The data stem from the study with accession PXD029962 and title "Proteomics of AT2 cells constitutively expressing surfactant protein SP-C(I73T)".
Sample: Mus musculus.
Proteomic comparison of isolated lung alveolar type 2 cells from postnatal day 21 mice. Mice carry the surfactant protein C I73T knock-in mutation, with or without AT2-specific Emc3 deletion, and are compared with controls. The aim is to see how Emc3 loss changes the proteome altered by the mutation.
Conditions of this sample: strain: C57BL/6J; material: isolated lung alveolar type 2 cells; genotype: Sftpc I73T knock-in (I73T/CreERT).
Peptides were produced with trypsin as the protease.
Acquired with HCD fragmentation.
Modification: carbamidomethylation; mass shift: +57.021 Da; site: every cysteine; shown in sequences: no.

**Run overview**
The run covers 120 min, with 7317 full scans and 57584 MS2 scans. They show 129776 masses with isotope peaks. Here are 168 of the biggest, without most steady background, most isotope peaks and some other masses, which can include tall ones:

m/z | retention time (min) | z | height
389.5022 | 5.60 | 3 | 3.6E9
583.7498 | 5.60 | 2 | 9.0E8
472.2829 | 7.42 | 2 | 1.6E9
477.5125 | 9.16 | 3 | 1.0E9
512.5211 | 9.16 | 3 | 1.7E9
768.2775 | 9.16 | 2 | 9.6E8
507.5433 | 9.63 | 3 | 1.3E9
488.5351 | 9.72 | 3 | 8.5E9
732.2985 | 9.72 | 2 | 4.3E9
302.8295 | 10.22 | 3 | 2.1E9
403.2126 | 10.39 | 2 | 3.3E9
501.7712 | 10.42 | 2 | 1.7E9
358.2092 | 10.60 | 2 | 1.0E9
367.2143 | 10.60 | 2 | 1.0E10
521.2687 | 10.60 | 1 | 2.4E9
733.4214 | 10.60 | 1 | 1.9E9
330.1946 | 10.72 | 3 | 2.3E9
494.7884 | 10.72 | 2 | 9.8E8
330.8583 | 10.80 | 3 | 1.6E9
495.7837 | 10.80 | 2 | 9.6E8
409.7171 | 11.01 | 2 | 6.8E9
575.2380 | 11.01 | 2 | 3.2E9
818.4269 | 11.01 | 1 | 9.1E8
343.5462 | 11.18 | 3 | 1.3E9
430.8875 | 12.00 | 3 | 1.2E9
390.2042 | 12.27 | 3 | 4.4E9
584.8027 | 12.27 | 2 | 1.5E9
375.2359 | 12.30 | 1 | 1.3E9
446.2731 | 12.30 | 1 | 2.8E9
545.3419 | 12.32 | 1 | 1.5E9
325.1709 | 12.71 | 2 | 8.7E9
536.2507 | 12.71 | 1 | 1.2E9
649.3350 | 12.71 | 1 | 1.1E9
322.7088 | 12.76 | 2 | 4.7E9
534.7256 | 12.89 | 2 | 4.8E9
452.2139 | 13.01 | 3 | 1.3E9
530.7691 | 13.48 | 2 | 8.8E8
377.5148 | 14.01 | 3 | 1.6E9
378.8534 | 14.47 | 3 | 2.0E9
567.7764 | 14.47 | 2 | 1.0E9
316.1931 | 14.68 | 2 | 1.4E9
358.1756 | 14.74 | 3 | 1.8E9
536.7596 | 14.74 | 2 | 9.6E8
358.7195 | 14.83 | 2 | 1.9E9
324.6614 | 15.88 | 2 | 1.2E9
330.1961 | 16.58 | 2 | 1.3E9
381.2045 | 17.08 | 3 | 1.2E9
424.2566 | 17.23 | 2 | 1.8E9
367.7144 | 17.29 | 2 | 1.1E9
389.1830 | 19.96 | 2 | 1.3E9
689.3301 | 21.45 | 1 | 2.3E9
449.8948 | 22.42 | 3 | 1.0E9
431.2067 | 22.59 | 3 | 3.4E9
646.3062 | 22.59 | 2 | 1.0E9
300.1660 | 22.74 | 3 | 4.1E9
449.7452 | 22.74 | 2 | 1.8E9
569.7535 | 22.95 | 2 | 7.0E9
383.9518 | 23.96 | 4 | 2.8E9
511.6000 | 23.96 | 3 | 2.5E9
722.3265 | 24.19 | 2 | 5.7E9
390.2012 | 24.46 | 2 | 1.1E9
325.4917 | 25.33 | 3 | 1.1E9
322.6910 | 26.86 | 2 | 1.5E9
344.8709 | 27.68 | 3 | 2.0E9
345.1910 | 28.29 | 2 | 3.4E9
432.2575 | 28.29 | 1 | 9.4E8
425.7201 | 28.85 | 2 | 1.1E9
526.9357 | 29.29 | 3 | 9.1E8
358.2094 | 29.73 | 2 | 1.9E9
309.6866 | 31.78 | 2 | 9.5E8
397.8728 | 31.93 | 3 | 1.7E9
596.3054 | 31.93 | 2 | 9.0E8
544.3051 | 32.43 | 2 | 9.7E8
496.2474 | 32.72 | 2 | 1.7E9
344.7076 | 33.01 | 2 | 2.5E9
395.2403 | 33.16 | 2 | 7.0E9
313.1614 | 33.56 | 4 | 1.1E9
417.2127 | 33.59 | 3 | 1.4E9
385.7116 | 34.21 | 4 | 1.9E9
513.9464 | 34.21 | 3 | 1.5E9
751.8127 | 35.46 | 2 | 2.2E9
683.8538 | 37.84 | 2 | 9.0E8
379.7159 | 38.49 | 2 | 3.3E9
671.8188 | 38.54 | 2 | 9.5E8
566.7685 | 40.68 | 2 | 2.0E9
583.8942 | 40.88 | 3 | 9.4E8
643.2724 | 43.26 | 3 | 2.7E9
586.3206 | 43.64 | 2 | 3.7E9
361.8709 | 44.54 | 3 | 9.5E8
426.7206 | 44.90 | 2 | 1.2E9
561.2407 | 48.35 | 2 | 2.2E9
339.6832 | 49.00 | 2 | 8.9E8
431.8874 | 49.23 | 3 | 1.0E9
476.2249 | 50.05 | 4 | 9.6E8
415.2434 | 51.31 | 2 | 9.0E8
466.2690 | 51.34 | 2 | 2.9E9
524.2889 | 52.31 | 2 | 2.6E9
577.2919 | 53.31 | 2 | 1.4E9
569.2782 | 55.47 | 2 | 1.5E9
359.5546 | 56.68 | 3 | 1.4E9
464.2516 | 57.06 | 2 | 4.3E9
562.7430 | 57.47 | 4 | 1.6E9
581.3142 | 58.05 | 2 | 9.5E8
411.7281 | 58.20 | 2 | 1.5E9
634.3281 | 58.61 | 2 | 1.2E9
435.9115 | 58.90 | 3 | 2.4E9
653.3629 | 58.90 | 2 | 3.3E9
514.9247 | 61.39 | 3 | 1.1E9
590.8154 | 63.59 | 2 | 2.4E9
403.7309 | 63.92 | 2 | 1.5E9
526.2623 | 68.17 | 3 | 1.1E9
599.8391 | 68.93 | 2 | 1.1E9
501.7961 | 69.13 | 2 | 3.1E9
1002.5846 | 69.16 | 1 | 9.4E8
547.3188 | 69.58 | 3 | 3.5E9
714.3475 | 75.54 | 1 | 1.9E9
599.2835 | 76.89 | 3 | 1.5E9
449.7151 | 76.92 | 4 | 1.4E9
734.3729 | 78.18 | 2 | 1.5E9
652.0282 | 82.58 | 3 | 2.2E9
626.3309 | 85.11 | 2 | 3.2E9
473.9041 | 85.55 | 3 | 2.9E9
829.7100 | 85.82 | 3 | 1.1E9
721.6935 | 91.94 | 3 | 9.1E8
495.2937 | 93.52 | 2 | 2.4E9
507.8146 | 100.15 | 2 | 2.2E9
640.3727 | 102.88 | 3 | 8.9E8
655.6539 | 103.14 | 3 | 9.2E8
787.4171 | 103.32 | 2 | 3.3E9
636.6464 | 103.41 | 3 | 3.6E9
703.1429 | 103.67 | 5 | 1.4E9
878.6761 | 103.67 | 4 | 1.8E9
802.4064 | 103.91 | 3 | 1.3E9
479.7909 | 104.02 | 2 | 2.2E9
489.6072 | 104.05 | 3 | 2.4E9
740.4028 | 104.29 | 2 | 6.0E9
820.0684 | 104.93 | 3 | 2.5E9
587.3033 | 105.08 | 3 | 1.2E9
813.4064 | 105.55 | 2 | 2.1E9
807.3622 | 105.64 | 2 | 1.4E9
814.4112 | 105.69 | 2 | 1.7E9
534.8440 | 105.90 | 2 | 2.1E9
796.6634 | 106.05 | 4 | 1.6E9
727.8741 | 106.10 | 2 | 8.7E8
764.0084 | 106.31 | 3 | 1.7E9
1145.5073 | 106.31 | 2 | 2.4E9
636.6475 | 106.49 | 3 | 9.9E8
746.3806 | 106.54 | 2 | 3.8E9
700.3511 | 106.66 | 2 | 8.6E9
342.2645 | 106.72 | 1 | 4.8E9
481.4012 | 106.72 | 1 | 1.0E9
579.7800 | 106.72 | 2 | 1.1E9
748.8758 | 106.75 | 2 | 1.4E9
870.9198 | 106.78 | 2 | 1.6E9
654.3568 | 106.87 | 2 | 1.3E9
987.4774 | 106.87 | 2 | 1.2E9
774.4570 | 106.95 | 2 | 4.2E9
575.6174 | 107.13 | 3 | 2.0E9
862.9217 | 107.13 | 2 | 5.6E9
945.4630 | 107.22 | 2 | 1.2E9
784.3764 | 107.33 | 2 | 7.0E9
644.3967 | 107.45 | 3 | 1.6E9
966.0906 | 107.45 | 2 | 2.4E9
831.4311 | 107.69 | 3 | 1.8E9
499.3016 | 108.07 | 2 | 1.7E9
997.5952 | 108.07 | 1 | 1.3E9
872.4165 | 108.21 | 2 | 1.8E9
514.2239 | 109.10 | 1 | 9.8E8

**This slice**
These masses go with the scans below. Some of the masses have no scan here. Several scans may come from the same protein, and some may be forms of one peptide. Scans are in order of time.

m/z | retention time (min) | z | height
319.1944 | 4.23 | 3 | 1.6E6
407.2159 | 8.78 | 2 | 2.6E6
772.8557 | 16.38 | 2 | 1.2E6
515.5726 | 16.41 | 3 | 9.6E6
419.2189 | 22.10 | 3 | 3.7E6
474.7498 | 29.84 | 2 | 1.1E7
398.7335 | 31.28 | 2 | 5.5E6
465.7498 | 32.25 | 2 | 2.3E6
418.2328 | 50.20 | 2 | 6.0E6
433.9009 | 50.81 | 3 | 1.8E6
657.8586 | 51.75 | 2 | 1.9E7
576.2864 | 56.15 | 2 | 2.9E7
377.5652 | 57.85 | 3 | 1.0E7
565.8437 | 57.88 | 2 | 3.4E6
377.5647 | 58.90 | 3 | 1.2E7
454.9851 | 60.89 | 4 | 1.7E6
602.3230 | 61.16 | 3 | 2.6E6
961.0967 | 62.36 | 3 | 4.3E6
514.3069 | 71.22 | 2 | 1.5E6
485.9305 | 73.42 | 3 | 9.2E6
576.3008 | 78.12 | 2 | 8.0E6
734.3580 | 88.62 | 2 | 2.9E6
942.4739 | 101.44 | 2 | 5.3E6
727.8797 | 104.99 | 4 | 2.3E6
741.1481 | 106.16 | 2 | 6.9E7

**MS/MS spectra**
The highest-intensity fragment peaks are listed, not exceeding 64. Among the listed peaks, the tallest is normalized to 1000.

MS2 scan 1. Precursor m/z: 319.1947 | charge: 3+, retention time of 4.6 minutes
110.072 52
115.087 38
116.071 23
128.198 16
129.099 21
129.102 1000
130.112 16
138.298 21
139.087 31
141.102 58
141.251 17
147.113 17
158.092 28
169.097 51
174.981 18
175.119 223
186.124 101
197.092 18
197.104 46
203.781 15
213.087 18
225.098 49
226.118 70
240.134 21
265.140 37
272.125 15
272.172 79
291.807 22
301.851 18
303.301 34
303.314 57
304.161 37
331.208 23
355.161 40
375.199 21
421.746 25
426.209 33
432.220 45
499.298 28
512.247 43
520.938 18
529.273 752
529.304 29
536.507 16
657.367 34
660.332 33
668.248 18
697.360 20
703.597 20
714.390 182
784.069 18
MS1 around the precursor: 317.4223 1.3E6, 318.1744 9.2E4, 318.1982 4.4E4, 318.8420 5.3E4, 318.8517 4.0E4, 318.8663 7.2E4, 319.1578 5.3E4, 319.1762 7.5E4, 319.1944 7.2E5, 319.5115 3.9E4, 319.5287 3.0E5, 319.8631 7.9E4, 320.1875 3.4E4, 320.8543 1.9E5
Assigned peaks: 141.102 -> b3-H2O^2+; 158.092 -> y1-NH3; 175.119 -> y1; 186.124 -> KG internal; 226.118 -> PQ internal; 265.140 -> y4^2+; 304.161 -> y2; 355.161 -> PQE internal; 421.746 -> y7^2+; 432.220 -> y3; 512.247 -> y4-NH3; 529.273 -> y4; 657.367 -> y5; 697.360 -> y6-NH3; 714.390 -> y6
Top candidate: LKGKPQER (0.99)
From: Protein Niban 2 (Niban2, Q8R1F1)

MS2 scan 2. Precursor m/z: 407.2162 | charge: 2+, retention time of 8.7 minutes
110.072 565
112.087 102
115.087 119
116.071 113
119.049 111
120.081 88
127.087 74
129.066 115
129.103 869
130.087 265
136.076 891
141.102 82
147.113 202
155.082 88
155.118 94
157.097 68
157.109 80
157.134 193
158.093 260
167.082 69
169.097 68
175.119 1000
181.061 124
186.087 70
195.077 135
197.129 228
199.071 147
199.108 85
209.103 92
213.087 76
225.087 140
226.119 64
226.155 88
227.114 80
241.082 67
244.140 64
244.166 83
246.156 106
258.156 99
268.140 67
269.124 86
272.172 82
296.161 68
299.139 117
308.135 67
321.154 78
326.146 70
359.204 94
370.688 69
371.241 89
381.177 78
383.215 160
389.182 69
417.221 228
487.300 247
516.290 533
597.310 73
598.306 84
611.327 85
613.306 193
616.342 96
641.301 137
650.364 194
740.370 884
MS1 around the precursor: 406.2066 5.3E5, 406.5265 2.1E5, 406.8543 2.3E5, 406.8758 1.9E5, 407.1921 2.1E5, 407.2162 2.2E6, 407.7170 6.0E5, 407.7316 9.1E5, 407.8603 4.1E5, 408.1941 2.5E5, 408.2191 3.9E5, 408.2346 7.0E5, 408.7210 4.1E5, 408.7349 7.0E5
Assigned peaks: 112.087 -> Imm-R-NH3; 157.109 -> y1-H2O; 158.093 -> a2; 175.119 -> y1; 186.087 -> b2; 371.241 -> y3; 611.327 -> y5-NH3
Top candidate: QGEQPVR (0.35); anything else (0.65)
From: Sarcoplasmic/endoplasmic reticulum calcium ATPase 3 (Atp2a3, Q64518), if the peptide is right

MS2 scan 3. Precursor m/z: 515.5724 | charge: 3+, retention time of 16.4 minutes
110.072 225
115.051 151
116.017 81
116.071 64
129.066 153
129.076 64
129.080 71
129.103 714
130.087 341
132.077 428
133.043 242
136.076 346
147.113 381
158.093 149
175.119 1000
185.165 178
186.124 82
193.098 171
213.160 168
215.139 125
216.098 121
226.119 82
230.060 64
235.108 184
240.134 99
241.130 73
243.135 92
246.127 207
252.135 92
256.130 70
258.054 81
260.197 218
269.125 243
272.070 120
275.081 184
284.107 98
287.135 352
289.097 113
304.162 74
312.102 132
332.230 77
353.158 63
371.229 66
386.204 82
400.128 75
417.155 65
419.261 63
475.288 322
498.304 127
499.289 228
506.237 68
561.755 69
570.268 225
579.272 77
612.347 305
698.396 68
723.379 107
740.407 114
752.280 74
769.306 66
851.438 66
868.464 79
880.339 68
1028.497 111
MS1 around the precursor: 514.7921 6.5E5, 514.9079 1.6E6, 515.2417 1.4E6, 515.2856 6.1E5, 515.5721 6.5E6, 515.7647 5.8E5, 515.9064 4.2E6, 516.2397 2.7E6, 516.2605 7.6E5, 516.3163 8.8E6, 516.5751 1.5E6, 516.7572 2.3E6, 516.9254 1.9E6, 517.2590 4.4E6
Assigned peaks: 110.072 -> Imm-H; 129.103 -> y1-H2O; 130.087 -> y1-NH3; 133.043 -> Imm-C(cam); 147.113 -> y1; 258.054 -> b2-NH3; 260.197 -> y2; 275.081 -> b2; 353.158 -> QHS internal; 371.229 -> y3-NH3; 417.155 -> CQQ internal; 475.288 -> y4; 506.237 -> y8-NH3^2+; 570.268 -> y9-H2O^2+; 579.272 -> y9^2+; 612.347 -> y5; 723.379 -> y6-NH3; 740.407 -> y6; 851.438 -> y7-NH3; 868.464 -> y7; 1028.497 -> y8
Top candidate: NCLECQQHSQLK (0.99)
From: Lipopolysaccharide-responsive and beige-like anchor protein (Lrba, Q9ESE1)

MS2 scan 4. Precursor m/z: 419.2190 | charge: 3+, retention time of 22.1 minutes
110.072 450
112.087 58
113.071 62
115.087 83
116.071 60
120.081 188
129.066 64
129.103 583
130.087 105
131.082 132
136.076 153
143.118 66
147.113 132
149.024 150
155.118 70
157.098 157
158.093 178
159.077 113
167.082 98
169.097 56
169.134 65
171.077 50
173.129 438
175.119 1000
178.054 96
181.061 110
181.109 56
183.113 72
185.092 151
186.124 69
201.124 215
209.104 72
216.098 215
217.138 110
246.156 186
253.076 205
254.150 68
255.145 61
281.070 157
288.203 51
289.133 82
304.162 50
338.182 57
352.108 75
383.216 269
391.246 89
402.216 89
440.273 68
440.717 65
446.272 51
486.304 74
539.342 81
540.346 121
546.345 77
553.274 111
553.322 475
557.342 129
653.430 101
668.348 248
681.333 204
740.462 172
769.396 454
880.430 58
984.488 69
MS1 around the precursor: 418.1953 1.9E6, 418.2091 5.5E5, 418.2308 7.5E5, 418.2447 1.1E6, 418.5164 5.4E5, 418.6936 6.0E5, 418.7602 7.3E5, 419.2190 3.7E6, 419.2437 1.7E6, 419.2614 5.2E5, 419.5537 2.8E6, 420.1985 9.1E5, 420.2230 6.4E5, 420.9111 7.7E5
Assigned peaks: 110.072 -> Imm-H; 112.087 -> Imm-R-NH3; 131.082 -> a2; 158.093 -> y1-NH3; 159.077 -> b2; 175.119 -> y1; 246.156 -> y2; 254.150 -> b3-H2O; 383.216 -> y3; 440.717 -> y8-NH3^2+; 553.322 -> y5; 668.348 -> y6; 769.396 -> y7; 880.430 -> y8-NH3; 984.488 -> y9
Top candidate: ASLSQTDGLHAR (0.99)
From: Serine/threonine-protein kinase MRCK gamma (Cdc42bpg, Q80UW5)

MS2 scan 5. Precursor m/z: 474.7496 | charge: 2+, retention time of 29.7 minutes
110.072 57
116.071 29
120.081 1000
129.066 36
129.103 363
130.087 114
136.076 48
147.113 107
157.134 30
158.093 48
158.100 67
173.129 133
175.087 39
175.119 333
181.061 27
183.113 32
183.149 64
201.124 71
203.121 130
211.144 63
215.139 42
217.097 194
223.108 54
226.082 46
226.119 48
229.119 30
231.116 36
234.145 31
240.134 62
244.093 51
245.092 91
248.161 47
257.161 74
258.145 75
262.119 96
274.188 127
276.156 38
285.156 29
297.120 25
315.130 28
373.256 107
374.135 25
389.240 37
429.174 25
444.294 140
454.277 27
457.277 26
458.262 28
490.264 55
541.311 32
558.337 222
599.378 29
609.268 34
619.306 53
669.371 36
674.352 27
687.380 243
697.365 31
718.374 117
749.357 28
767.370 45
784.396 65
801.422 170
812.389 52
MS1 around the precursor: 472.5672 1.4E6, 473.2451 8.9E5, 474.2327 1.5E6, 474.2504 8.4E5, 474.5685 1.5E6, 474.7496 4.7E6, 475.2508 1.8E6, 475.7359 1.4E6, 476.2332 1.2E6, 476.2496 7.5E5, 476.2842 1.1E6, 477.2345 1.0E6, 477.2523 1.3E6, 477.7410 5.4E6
Assigned peaks: 120.081 -> Imm-F; 158.093 -> y1-NH3; 175.119 -> y1; 226.082 -> NE-H2O internal; 244.093 -> NE internal; 245.092 -> b2-NH3; 257.161 -> y2-NH3; 262.119 -> b2; 274.188 -> y2; 285.156 -> NAV internal; 297.120 -> ENA-H2O internal; 315.130 -> ENA internal; 373.256 -> y3; 374.135 -> b3-NH3; 429.174 -> NENA internal; 444.294 -> y4; 541.311 -> y5-NH3; 558.337 -> y5; 669.371 -> y6-H2O; 687.380 -> y6; 784.396 -> y7-NH3; 801.422 -> y7
Top candidate: FNENAVVR (0.99)
From: Galectin-9 (Lgals9, O08573)

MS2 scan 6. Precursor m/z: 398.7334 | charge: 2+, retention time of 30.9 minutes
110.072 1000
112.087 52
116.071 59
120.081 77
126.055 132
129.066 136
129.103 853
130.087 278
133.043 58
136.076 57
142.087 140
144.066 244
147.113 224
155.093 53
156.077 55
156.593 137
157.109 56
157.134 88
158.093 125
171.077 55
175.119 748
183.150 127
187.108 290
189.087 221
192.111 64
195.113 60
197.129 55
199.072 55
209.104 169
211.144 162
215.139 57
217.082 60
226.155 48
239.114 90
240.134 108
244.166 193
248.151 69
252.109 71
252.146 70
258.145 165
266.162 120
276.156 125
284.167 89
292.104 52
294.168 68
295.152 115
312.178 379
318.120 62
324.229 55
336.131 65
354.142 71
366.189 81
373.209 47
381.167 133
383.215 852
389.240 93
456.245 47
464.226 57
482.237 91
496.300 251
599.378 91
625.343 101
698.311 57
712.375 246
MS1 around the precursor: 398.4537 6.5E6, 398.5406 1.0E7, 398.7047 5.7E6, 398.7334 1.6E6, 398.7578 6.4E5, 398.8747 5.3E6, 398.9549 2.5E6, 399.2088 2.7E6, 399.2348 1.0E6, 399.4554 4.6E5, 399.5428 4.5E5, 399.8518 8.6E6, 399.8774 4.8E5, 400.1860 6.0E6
Assigned peaks: 129.103 -> y1-H2O; 130.087 -> y1-NH3; 147.113 -> y1; 226.155 -> b2; 244.166 -> y2; 456.245 -> b4
Top candidate: KPTEPPK (0.30); anything else (0.70)
From: Protein FAM193A (Fam193a, Q8CGI1), if the peptide is right
Probable second peptide in the scan: DTHKSEIAHR (3+), giving 175.119 -> y1; 217.082 -> b2; 312.178 -> y2; 354.142 -> b3; 383.215 -> y3; 482.237 -> b4; 496.300 -> y4; 625.343 -> y5; 698.311 -> b6; 712.375 -> y6

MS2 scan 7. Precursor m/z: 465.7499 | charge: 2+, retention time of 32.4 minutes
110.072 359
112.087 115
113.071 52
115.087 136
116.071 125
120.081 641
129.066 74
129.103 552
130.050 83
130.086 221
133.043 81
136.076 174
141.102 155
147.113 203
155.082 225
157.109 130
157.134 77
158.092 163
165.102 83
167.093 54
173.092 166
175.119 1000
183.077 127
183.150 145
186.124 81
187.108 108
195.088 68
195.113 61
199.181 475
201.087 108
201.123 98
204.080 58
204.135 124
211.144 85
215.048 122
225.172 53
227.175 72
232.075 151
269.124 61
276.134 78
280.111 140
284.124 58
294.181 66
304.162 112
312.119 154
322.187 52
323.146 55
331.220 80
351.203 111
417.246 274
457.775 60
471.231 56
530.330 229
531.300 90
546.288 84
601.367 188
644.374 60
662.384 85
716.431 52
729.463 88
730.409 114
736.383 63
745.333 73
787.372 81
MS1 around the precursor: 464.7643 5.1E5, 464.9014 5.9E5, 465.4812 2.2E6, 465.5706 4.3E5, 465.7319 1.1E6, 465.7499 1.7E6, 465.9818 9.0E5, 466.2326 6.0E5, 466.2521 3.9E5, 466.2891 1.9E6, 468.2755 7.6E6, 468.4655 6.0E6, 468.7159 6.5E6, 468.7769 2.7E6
Assigned peaks: 112.087 -> Imm-R-NH3; 157.109 -> y1-H2O; 158.092 -> y1-NH3; 173.092 -> a2; 175.119 -> y1; 183.077 -> b2-H2O; 201.087 -> b2; 304.162 -> y2; 312.119 -> b3-H2O; 417.246 -> y3; 530.330 -> y4; 601.367 -> y5; 730.409 -> y6
Top candidate: EAEALIER (0.99)
From: Vacuolar protein sorting-associated protein 52 homolog (Vps52, Q8C754)

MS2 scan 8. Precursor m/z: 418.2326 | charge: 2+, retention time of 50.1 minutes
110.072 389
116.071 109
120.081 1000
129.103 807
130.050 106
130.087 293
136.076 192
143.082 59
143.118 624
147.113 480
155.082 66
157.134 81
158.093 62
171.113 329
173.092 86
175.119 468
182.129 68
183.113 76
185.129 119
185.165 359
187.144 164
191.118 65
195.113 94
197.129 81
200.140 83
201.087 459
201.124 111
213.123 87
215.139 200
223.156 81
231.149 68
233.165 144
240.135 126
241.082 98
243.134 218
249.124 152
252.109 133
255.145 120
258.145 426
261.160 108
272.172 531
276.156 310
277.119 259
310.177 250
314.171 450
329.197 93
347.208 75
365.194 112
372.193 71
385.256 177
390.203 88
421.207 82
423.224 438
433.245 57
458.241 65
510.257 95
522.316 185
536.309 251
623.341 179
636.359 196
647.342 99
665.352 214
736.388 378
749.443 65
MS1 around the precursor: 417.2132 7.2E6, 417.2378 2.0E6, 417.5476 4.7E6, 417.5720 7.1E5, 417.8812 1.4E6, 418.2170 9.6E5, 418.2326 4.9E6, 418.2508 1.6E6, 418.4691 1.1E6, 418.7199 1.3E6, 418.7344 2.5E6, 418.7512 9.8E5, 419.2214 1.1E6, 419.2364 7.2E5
Assigned peaks: 120.081 -> Imm-F; 129.103 -> y1-H2O; 130.087 -> y1-NH3; 143.118 -> a2; 147.113 -> y1; 171.113 -> b2; 258.145 -> y2-H2O; 276.156 -> y2; 314.171 -> AEL internal; 372.193 -> ELF-H2O internal; 390.203 -> ELF internal; 423.224 -> y3; 536.309 -> y4; 647.342 -> y5-H2O; 665.352 -> y5; 736.388 -> y6
Top candidate: VAELFEK (0.99)
From: Sorting nexin-5 (Snx5, Q9D8U8)

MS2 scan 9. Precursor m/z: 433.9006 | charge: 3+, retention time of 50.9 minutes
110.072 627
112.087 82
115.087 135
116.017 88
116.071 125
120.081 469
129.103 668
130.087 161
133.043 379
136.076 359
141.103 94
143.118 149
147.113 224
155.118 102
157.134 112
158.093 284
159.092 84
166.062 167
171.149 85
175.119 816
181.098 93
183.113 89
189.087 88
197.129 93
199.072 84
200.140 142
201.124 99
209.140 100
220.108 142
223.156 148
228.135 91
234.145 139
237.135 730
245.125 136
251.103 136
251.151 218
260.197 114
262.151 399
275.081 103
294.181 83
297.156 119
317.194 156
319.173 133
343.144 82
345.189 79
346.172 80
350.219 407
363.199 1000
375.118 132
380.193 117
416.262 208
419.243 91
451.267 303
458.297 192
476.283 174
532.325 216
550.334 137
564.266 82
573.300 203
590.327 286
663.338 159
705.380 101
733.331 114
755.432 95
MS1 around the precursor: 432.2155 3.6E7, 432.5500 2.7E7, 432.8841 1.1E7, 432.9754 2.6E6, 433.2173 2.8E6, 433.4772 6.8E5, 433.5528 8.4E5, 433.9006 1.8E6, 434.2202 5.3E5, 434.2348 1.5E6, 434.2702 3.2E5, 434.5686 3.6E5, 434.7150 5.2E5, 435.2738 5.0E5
Assigned peaks: 110.072 -> Imm-H; 112.087 -> Imm-R-NH3; 133.043 -> Imm-C(cam); 158.093 -> y1-NH3; 175.119 -> y1; 183.113 -> TV-H2O internal; 189.087 -> TS internal; 200.140 -> NI-CO internal; 201.124 -> TV internal; 209.140 -> a2; 223.156 -> HI-CO internal; 228.135 -> NI internal; 237.135 -> b2; 245.125 -> y2-NH3; 251.151 -> HI internal; 262.151 -> y2; 275.081 -> CN internal; 345.189 -> y3-H2O; 346.172 -> y3-NH3; 350.219 -> b3; 363.199 -> y3; 451.267 -> b4; 476.283 -> y4; 532.325 -> b5-H2O; 550.334 -> b5; 573.300 -> y5-NH3; 590.327 -> y5; 733.331 -> y6-NH3
Top candidate: VHITVCNITSR (0.99)
From: Ribonuclease A-domain domain-containing protein (BC151093, B9EKM8) (or a close relative)

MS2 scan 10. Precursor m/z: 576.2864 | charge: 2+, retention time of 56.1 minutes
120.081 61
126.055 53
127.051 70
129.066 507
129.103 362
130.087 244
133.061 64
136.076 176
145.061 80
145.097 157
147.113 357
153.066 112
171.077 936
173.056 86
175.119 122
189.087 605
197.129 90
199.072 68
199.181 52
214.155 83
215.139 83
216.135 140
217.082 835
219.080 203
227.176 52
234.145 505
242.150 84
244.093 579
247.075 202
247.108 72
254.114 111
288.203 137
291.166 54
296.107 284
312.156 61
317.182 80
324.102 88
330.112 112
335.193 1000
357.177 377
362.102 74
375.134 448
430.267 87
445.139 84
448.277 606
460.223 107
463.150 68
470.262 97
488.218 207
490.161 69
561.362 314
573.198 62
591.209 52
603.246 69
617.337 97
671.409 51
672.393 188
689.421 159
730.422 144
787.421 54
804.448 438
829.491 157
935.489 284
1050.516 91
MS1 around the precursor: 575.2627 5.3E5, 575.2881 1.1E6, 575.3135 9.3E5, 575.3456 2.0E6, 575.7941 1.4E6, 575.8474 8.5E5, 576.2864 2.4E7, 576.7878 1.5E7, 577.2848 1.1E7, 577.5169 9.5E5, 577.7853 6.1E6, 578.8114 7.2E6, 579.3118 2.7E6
Assigned peaks: 129.103 -> y1-H2O; 130.087 -> y1-NH3; 147.113 -> y1; 189.087 -> a2; 197.129 -> IT-H2O internal; 199.072 -> b2-H2O; 199.181 -> II-CO internal; 214.155 -> QI-CO internal; 215.139 -> IT internal; 216.135 -> y2-H2O; 217.082 -> b2; 219.080 -> DM-CO internal; 227.176 -> II internal; 234.145 -> y2; 242.150 -> QI internal; 244.093 -> DQ internal; 247.075 -> DM internal; 317.182 -> y3-H2O; 330.112 -> b3-H2O; 335.193 -> y3; 357.177 -> DQI internal; 362.102 -> DMD internal; 375.134 -> MDQ internal; 430.267 -> y4-H2O; 445.139 -> b4-H2O; 448.277 -> y4; 463.150 -> b4; 470.262 -> DQII internal; 488.218 -> MDQI internal; 490.161 -> DMDQ internal; 561.362 -> y5; 573.198 -> b5-H2O; 591.209 -> b5; 671.409 -> y6-H2O; 672.393 -> y6-NH3; 689.421 -> y6; 787.421 -> y7-NH3; 804.448 -> y7; 935.489 -> y8; 1050.516 -> y9
Top candidate: TDMDQIITSK (0.99)
From: Protein Niban 2 (Niban2, Q8R1F1)

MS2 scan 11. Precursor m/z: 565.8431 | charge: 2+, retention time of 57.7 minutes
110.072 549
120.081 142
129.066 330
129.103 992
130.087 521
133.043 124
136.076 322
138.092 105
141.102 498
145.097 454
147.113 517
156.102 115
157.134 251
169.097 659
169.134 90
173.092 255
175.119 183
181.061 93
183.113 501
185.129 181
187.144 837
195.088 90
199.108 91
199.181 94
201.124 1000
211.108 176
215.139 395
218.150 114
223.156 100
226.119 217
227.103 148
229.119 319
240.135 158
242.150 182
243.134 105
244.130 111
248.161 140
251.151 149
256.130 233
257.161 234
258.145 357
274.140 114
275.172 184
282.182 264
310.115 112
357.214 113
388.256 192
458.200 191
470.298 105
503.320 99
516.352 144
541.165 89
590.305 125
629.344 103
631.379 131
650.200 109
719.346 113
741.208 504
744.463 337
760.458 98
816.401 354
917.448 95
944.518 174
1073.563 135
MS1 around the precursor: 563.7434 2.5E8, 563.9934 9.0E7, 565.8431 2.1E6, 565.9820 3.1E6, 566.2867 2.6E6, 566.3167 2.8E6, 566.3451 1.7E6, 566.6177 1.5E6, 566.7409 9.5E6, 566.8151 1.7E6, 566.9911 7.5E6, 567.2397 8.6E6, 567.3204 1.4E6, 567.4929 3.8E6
Assigned peaks: 129.103 -> y1-H2O; 130.087 -> y1-NH3; 145.097 -> a2; 147.113 -> y1; 173.092 -> b2; 256.130 -> b3-H2O; 257.161 -> y2-H2O; 258.145 -> y2-NH3; 274.140 -> b3; 275.172 -> y2; 357.214 -> LDK internal; 388.256 -> y3; 470.298 -> ILDK internal; 516.352 -> y4; 631.379 -> y5; 744.463 -> y6
Top candidate: TATILDKLQK (0.99)
From: CD63 antigen (Cd63, P41731)

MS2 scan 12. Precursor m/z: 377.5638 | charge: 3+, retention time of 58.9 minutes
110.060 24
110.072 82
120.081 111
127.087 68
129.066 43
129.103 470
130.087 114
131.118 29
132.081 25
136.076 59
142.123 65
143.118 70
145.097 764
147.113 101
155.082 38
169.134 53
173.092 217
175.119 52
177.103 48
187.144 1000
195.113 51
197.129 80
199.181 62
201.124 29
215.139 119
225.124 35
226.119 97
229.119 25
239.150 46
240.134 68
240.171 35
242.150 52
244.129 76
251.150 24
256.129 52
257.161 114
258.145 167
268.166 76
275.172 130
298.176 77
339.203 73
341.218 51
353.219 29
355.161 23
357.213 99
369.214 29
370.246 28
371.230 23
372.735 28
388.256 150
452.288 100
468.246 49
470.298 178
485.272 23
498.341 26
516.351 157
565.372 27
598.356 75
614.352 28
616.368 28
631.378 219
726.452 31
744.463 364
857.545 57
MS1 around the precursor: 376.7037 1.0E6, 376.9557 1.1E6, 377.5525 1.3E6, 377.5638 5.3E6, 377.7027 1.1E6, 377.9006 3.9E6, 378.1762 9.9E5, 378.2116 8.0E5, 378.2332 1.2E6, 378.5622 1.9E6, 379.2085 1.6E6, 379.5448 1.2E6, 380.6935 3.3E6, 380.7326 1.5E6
Same neutral mass as scan 11, in a different charge state. Recurring here: scan 11's b2, y1, y2, y3, y4, y5 and y6.
Assigned peaks: 129.103 -> y1-H2O; 130.087 -> y1-NH3; 145.097 -> a2; 147.113 -> y1; 155.082 -> b2-H2O; 173.092 -> b2; 256.129 -> b3-H2O; 257.161 -> y2-H2O; 258.145 -> y2-NH3; 275.172 -> y2; 357.213 -> LDK internal; 369.214 -> b4-H2O; 370.246 -> y3-H2O; 371.230 -> y3-NH3; 372.735 -> y6^2+; 388.256 -> y3; 470.298 -> ILDK internal; 485.272 -> DKLQ internal; 498.341 -> y4-H2O; 516.351 -> y4; 614.352 -> y5-NH3; 631.378 -> y5; 726.452 -> y6-H2O; 744.463 -> y6; 857.545 -> y7
Top candidate: TATILDKLQK (0.99)
From: CD63 antigen (Cd63, P41731)

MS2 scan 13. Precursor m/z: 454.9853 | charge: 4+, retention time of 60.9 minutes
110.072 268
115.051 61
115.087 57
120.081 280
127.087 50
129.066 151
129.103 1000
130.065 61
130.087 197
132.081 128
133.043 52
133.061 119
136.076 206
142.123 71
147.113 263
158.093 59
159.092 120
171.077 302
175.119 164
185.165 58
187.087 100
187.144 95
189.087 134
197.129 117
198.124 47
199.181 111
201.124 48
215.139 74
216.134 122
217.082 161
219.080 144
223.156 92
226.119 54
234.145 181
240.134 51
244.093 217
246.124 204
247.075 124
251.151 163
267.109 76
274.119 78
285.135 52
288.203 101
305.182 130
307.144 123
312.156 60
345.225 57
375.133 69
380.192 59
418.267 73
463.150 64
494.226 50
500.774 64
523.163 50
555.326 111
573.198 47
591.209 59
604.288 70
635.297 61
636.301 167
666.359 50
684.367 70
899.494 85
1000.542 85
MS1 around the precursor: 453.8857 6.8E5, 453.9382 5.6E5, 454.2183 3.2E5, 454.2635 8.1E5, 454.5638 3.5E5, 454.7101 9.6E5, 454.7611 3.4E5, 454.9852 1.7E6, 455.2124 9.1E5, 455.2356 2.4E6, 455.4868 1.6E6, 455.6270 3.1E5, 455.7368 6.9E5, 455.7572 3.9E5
Compared with scan 10, the neutral mass is about 665.35 Da heavier. The peaks in common include scan 10's b2, b4, b5, y1 and y2. Moved by the same mass: that scan's y3 to 1000.542 (y9 here).
Assigned peaks: 110.072 -> Imm-H; 129.103 -> y1-H2O; 130.087 -> y1-NH3; 147.113 -> y1; 189.087 -> a2; 201.124 -> y4-NH3^2+; 216.134 -> y2-H2O; 217.082 -> b2; 234.145 -> y2; 305.182 -> y3; 375.133 -> MDQ internal; 380.192 -> EHL internal; 418.267 -> y4; 463.150 -> b4; 500.774 -> y9^2+; 555.326 -> y5; 573.198 -> b5-H2O; 591.209 -> b5; 666.359 -> y6-H2O; 684.367 -> y6; 899.494 -> y8; 1000.542 -> y9
Top candidate: TDMDQIITSKEHLASK (0.99)
From: Protein Niban 2 (Niban2, Q8R1F1)

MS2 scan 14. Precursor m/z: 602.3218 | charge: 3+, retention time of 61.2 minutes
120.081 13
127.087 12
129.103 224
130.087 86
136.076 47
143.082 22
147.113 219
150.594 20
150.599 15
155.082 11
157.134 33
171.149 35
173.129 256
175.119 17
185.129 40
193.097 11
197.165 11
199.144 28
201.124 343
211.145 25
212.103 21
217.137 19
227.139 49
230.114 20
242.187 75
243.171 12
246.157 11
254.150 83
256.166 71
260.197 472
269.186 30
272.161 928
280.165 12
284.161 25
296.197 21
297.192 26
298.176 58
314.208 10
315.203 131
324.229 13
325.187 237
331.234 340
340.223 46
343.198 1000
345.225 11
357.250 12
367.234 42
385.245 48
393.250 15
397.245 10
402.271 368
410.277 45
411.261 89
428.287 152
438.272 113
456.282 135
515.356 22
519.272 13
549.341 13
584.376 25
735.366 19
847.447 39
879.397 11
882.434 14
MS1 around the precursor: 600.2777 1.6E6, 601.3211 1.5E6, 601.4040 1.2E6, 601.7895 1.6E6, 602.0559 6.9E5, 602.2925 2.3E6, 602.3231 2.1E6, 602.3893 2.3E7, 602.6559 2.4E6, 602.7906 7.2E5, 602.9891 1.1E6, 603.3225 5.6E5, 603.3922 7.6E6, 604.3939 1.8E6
Assigned peaks: 171.149 -> a2; 175.119 -> y1; 199.144 -> b2; 519.272 -> y4; 847.447 -> y8
Top candidate: VVMITGDNKGTAVAICR (0.90)
From: Sarcoplasmic/endoplasmic reticulum calcium ATPase 3 (Atp2a3, Q64518)

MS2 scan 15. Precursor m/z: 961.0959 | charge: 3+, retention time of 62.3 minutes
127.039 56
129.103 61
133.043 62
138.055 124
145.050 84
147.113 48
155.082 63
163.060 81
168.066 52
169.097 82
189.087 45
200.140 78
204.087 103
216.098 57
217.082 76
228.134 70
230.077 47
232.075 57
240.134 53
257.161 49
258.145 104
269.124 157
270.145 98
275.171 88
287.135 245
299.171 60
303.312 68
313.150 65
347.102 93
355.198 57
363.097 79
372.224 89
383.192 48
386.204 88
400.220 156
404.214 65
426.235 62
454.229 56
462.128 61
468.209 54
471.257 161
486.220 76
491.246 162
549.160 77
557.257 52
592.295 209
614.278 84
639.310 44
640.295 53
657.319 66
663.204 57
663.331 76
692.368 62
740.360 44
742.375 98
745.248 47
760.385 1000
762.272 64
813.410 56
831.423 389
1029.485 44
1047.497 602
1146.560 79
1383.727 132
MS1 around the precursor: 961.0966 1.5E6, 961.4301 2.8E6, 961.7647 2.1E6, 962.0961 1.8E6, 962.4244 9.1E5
Assigned peaks: 129.103 -> y1-H2O; 133.043 -> Imm-C(cam); 147.113 -> y1; 155.082 -> b2-H2O; 169.097 -> AP internal; 189.087 -> TS internal; 200.140 -> NL-CO internal; 216.098 -> TN internal; 217.082 -> ES internal; 228.134 -> NL internal; 230.077 -> DN internal; 232.075 -> CA internal; 240.134 -> APA internal; 257.161 -> y2-H2O; 258.145 -> y2-NH3; 269.124 -> b3-H2O; 270.145 -> PAT internal; 275.171 -> y2; 287.135 -> b3; 299.171 -> NLA internal; 347.102 -> DCA internal; 363.097 -> SDC internal; 372.224 -> a4; 383.192 -> b4-NH3; 386.204 -> y3-H2O; 400.220 -> b4; 404.214 -> y3; 454.229 -> b5-NH3; 462.128 -> DCAD internal; 471.257 -> b5; 486.220 -> PATSE internal; 491.246 -> y4; 592.295 -> y5; 614.278 -> PATSEQ internal; 639.310 -> b7-H2O; 640.295 -> b7-NH3; 657.319 -> b7; 663.331 -> y6; 740.360 -> b8-H2O; 742.375 -> y7-H2O; 760.385 -> y7; 813.410 -> y8-H2O; 831.423 -> y8; 1029.485 -> y10-H2O; 1047.497 -> y10; 1146.560 -> y11
Top candidate: ATNLAGETESVSDCADNVSEAPATSEQK (0.99)
From: Lipopolysaccharide-responsive and beige-like anchor protein (Lrba, Q9ESE1)

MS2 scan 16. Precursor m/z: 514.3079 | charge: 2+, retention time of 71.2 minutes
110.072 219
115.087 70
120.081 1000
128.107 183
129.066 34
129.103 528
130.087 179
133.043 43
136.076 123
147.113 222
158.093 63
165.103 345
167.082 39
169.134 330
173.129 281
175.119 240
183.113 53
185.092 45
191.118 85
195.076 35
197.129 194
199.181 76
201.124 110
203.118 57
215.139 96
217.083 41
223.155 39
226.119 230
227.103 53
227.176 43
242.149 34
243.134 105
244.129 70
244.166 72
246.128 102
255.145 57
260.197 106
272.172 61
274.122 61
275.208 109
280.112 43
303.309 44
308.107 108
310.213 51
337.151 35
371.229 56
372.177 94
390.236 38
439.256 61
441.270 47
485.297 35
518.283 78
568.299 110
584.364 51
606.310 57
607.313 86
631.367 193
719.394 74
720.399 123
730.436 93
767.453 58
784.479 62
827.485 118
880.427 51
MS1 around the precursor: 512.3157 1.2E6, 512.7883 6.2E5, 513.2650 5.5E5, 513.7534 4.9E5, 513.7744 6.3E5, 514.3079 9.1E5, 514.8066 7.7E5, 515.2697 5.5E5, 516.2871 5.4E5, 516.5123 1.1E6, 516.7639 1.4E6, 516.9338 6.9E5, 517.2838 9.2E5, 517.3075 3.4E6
Assigned peaks: 129.103 -> y1-H2O; 130.087 -> y1-NH3; 147.113 -> y1; 173.129 -> a2; 183.113 -> b2-H2O; 201.124 -> b2; 260.197 -> y2; 371.229 -> y3-H2O; 518.283 -> y4; 631.367 -> y5; 730.436 -> y6; 827.485 -> y7
Top candidate: VTPVLEEIK (0.99)
From: Prominin-1 (Prom1, O54990)

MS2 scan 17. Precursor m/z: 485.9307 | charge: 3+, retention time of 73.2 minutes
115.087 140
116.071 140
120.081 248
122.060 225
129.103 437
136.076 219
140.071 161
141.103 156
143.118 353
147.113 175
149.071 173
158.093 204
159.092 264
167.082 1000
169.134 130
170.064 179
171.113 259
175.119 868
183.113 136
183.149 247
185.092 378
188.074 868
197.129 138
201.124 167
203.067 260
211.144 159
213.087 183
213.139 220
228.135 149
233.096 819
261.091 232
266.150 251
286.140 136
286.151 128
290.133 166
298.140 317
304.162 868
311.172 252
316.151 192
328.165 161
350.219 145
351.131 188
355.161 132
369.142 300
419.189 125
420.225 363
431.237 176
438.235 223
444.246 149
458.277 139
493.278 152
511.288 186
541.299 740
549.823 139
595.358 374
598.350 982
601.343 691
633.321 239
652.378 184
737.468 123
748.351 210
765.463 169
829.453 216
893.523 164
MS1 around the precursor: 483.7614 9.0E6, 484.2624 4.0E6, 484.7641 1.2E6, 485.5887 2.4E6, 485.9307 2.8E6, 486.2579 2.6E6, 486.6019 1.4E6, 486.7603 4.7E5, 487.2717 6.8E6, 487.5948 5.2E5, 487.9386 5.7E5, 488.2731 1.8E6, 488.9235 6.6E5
Assigned peaks: 158.093 -> y1-NH3; 175.119 -> y1; 233.096 -> a2; 261.091 -> b2; 286.140 -> LDG internal; 286.151 -> y2-NH3; 431.237 -> y3; 493.278 -> y8^2+; 549.823 -> y9^2+; 595.358 -> PLRLD internal; 598.350 -> y10^2+; 601.343 -> y5; 652.378 -> PLRLDG internal; 829.453 -> y7
Top candidate: MEPLRLDGLQQR (0.99)
From: Protein Niban 2 (Niban2, Q8R1F1)

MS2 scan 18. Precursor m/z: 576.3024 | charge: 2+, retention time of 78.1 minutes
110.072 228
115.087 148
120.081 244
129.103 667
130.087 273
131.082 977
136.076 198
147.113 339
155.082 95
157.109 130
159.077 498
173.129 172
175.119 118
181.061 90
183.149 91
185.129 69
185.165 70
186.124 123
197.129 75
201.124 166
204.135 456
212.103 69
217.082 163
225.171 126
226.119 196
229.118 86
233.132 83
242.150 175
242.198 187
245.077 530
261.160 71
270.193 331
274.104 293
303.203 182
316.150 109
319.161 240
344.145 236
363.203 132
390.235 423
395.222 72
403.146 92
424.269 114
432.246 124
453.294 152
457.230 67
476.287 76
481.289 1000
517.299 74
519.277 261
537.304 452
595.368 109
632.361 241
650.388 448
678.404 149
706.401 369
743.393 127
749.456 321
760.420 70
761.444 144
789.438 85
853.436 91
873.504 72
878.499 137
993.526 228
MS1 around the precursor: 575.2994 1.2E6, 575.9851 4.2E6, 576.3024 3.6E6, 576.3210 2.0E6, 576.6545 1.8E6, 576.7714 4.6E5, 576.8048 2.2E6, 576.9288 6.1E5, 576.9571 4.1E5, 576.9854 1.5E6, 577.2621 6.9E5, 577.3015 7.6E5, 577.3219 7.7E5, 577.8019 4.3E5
Assigned peaks: 120.081 -> Imm-F; 129.103 -> y1-H2O; 130.087 -> y1-NH3; 131.082 -> a2; 147.113 -> y1; 159.077 -> b2; 274.104 -> b3; 303.203 -> y3; 344.145 -> DEV internal; 390.235 -> y4; 403.146 -> b4; 457.230 -> DEVL internal; 537.304 -> y5; 650.388 -> y6; 749.456 -> y7; 878.499 -> y8; 993.526 -> y9
Top candidate: SADEVLFSGVK (0.98)
From: Sorting nexin-5 (Snx5, Q9D8U8)

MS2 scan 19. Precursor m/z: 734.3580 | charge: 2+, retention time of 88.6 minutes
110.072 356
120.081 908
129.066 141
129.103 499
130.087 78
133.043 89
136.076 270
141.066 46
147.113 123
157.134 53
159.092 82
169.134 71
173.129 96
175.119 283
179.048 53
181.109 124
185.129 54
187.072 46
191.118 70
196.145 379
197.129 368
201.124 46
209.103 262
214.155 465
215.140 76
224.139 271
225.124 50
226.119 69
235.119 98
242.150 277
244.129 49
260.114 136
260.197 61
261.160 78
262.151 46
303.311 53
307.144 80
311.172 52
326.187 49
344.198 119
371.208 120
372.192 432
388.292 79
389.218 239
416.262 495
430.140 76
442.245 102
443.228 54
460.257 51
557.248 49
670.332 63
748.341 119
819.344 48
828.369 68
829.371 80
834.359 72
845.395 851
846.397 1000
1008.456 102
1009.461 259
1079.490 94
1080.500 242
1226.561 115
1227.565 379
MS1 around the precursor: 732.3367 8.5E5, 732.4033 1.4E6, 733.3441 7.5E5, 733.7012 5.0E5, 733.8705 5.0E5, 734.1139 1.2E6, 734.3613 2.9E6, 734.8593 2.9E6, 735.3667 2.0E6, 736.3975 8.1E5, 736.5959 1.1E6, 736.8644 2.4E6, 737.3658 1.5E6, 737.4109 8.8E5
Assigned peaks: 120.081 -> Imm-F; 129.066 -> AG internal; 133.043 -> Imm-C(cam); 136.076 -> Imm-Y; 175.119 -> y1; 187.072 -> DA internal; 214.155 -> a2; 224.139 -> b2-H2O; 225.124 -> b2-NH3; 242.150 -> b2; 261.160 -> LF internal; 371.208 -> b3-H2O; 372.192 -> b3-NH3; 389.218 -> b3; 416.262 -> y4; 430.140 -> PGCD internal; 442.245 -> b4-H2O; 443.228 -> b4-NH3; 460.257 -> b4; 670.332 -> y12^2+; 748.341 -> y7; 828.369 -> y8-NH3; 845.395 -> y8; 1008.456 -> y9; 1079.490 -> y10; 1226.561 -> y11
Top candidate: QLFAYPGCDAGIR (0.99)
From: Lipopolysaccharide-responsive and beige-like anchor protein (Lrba, Q9ESE1)

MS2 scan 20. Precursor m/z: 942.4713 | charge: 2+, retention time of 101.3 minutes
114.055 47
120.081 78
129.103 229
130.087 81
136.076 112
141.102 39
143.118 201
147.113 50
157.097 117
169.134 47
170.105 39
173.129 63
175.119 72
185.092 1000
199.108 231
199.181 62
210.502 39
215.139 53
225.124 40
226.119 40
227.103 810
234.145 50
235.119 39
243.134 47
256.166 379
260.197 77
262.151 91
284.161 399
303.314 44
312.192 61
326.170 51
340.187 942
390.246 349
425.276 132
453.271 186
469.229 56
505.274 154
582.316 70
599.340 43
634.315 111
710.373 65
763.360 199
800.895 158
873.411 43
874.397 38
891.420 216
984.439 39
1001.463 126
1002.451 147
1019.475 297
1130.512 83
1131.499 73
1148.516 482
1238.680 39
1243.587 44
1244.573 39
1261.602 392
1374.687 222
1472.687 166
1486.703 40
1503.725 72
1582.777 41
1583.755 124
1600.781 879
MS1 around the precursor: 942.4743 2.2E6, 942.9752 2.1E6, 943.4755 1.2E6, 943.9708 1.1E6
Assigned peaks: 114.055 -> b1; 129.103 -> y1-H2O; 130.087 -> y1-NH3; 147.113 -> y1; 157.097 -> a2; 185.092 -> b2; 199.108 -> PE-CO internal; 215.139 -> EL-CO internal; 225.124 -> EL-H2O internal; 227.103 -> PE internal; 234.145 -> y2; 243.134 -> EL internal; 256.166 -> a3; 284.161 -> b3; 326.170 -> VPE internal; 340.187 -> PEL internal; 390.246 -> y3; 453.271 -> PELL internal; 505.274 -> y4; 582.316 -> PELLE internal; 634.315 -> y5; 710.373 -> PELLEQ internal; 763.360 -> y6; 800.895 -> y13^2+; 873.411 -> y7-H2O; 874.397 -> y7-NH3; 891.420 -> y7; 1001.463 -> y8-H2O; 1002.451 -> y8-NH3; 1019.475 -> y8; 1130.512 -> y9-H2O; 1131.499 -> y9-NH3; 1148.516 -> y9; 1243.587 -> y10-H2O; 1244.573 -> y10-NH3; 1261.602 -> y10; 1374.687 -> y11; 1486.703 -> y12-NH3; 1503.725 -> y12; 1582.777 -> y13-H2O; 1583.755 -> y13-NH3; 1600.781 -> y13
Top candidate: [Acetyl]-AAVPELLEQQEEDRSK (0.99)
From: Sorting nexin-5 (Snx5, Q9D8U8)

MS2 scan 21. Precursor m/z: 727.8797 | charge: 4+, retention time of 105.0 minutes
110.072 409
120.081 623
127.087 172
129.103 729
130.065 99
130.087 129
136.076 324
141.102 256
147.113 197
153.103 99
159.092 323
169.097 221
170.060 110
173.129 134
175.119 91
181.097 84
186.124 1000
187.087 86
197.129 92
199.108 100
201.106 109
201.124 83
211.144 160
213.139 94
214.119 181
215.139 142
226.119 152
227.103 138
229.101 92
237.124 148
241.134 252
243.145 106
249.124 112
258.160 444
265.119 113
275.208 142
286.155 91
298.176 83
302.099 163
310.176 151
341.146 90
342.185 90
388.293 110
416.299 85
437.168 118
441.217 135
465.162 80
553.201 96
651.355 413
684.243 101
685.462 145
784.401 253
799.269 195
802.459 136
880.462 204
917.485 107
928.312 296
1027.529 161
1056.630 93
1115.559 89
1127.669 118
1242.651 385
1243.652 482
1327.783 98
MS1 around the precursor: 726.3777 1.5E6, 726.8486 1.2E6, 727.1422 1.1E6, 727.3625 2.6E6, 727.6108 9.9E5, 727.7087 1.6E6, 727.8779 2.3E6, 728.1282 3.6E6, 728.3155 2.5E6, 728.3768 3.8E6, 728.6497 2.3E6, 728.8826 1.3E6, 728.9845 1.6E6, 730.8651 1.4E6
Assigned peaks: 110.072 -> Imm-H; 129.103 -> y1-H2O; 130.087 -> y1-NH3; 136.076 -> Imm-Y; 147.113 -> y1; 186.124 -> a2; 214.119 -> b2; 275.208 -> y2; 298.176 -> PTV internal; 302.099 -> ADD internal; 388.293 -> y3; 465.162 -> ADDY internal; 685.462 -> y6; 1056.630 -> y9; 1127.669 -> y10; 1327.783 -> y12
Top candidate: NVADDYIHTAACLHSLALEEPTVIKK (0.90)
From: Sorting nexin-5 (Snx5, Q9D8U8)

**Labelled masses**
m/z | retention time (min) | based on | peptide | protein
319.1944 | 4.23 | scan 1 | LKGKPQER | Niban2
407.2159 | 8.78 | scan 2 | QGEQPVR (only a guess) | Atp2a3, if the peptide is right
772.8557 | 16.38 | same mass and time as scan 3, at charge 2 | NCLECQQHSQLK | Lrba
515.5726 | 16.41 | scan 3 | NCLECQQHSQLK | Lrba
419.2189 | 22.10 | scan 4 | ASLSQTDGLHAR | Cdc42bpg
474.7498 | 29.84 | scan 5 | FNENAVVR | Lgals9
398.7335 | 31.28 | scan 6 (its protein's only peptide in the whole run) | KPTEPPK (only a guess) | Fam193a, if the peptide is right (rests on one peptide)
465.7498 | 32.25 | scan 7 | EAEALIER | Vps52
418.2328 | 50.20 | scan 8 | VAELFEK | Snx5
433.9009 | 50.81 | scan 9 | VHITVCNITSR | Ribonuclease A-domain domain-containing protein (B9EKM8) (or a close relative)
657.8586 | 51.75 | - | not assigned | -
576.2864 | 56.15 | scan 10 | TDMDQIITSK | Niban2
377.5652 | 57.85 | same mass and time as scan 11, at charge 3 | TATILDKLQK | Cd63
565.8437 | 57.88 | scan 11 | TATILDKLQK | Cd63
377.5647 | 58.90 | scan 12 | TATILDKLQK | Cd63
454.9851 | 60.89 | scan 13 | TDMDQIITSKEHLASK | Niban2
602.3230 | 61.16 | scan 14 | VVMITGDNKGTAVAICR | Atp2a3
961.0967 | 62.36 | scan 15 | ATNLAGETESVSDCADNVSEAPATSEQK | Lrba
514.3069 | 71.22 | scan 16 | VTPVLEEIK | Prom1
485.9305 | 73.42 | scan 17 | MEPLRLDGLQQR | Niban2
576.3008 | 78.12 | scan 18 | SADEVLFSGVK | Snx5
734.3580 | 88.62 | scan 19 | QLFAYPGCDAGIR | Lrba
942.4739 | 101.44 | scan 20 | [Acetyl]-AAVPELLEQQEEDRSK | Snx5
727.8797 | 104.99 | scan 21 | NVADDYIHTAACLHSLALEEPTVIKK | Snx5
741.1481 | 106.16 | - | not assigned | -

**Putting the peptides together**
- Scans 1, 10, 13 and 17: 4 peptides of Protein Niban 2 (Niban2, Q8R1F1). These scans cover residues 257-264, 307-322 and 409-420 of its 749 residues.
- Scans 3, 15 and 19: 3 peptides of Lipopolysaccharide-responsive and beige-like anchor protein (Lrba, Q9ESE1). These scans cover residues 1210-1237, 1451-1462 and 2806-2818 of its 2856 residues.
- Scans 8, 18, 20 and 21: 4 peptides of Sorting nexin-5 (Snx5, Q9D8U8). These scans cover residues 2-17, 193-203, 239-264 and 269-275 of its 404 residues.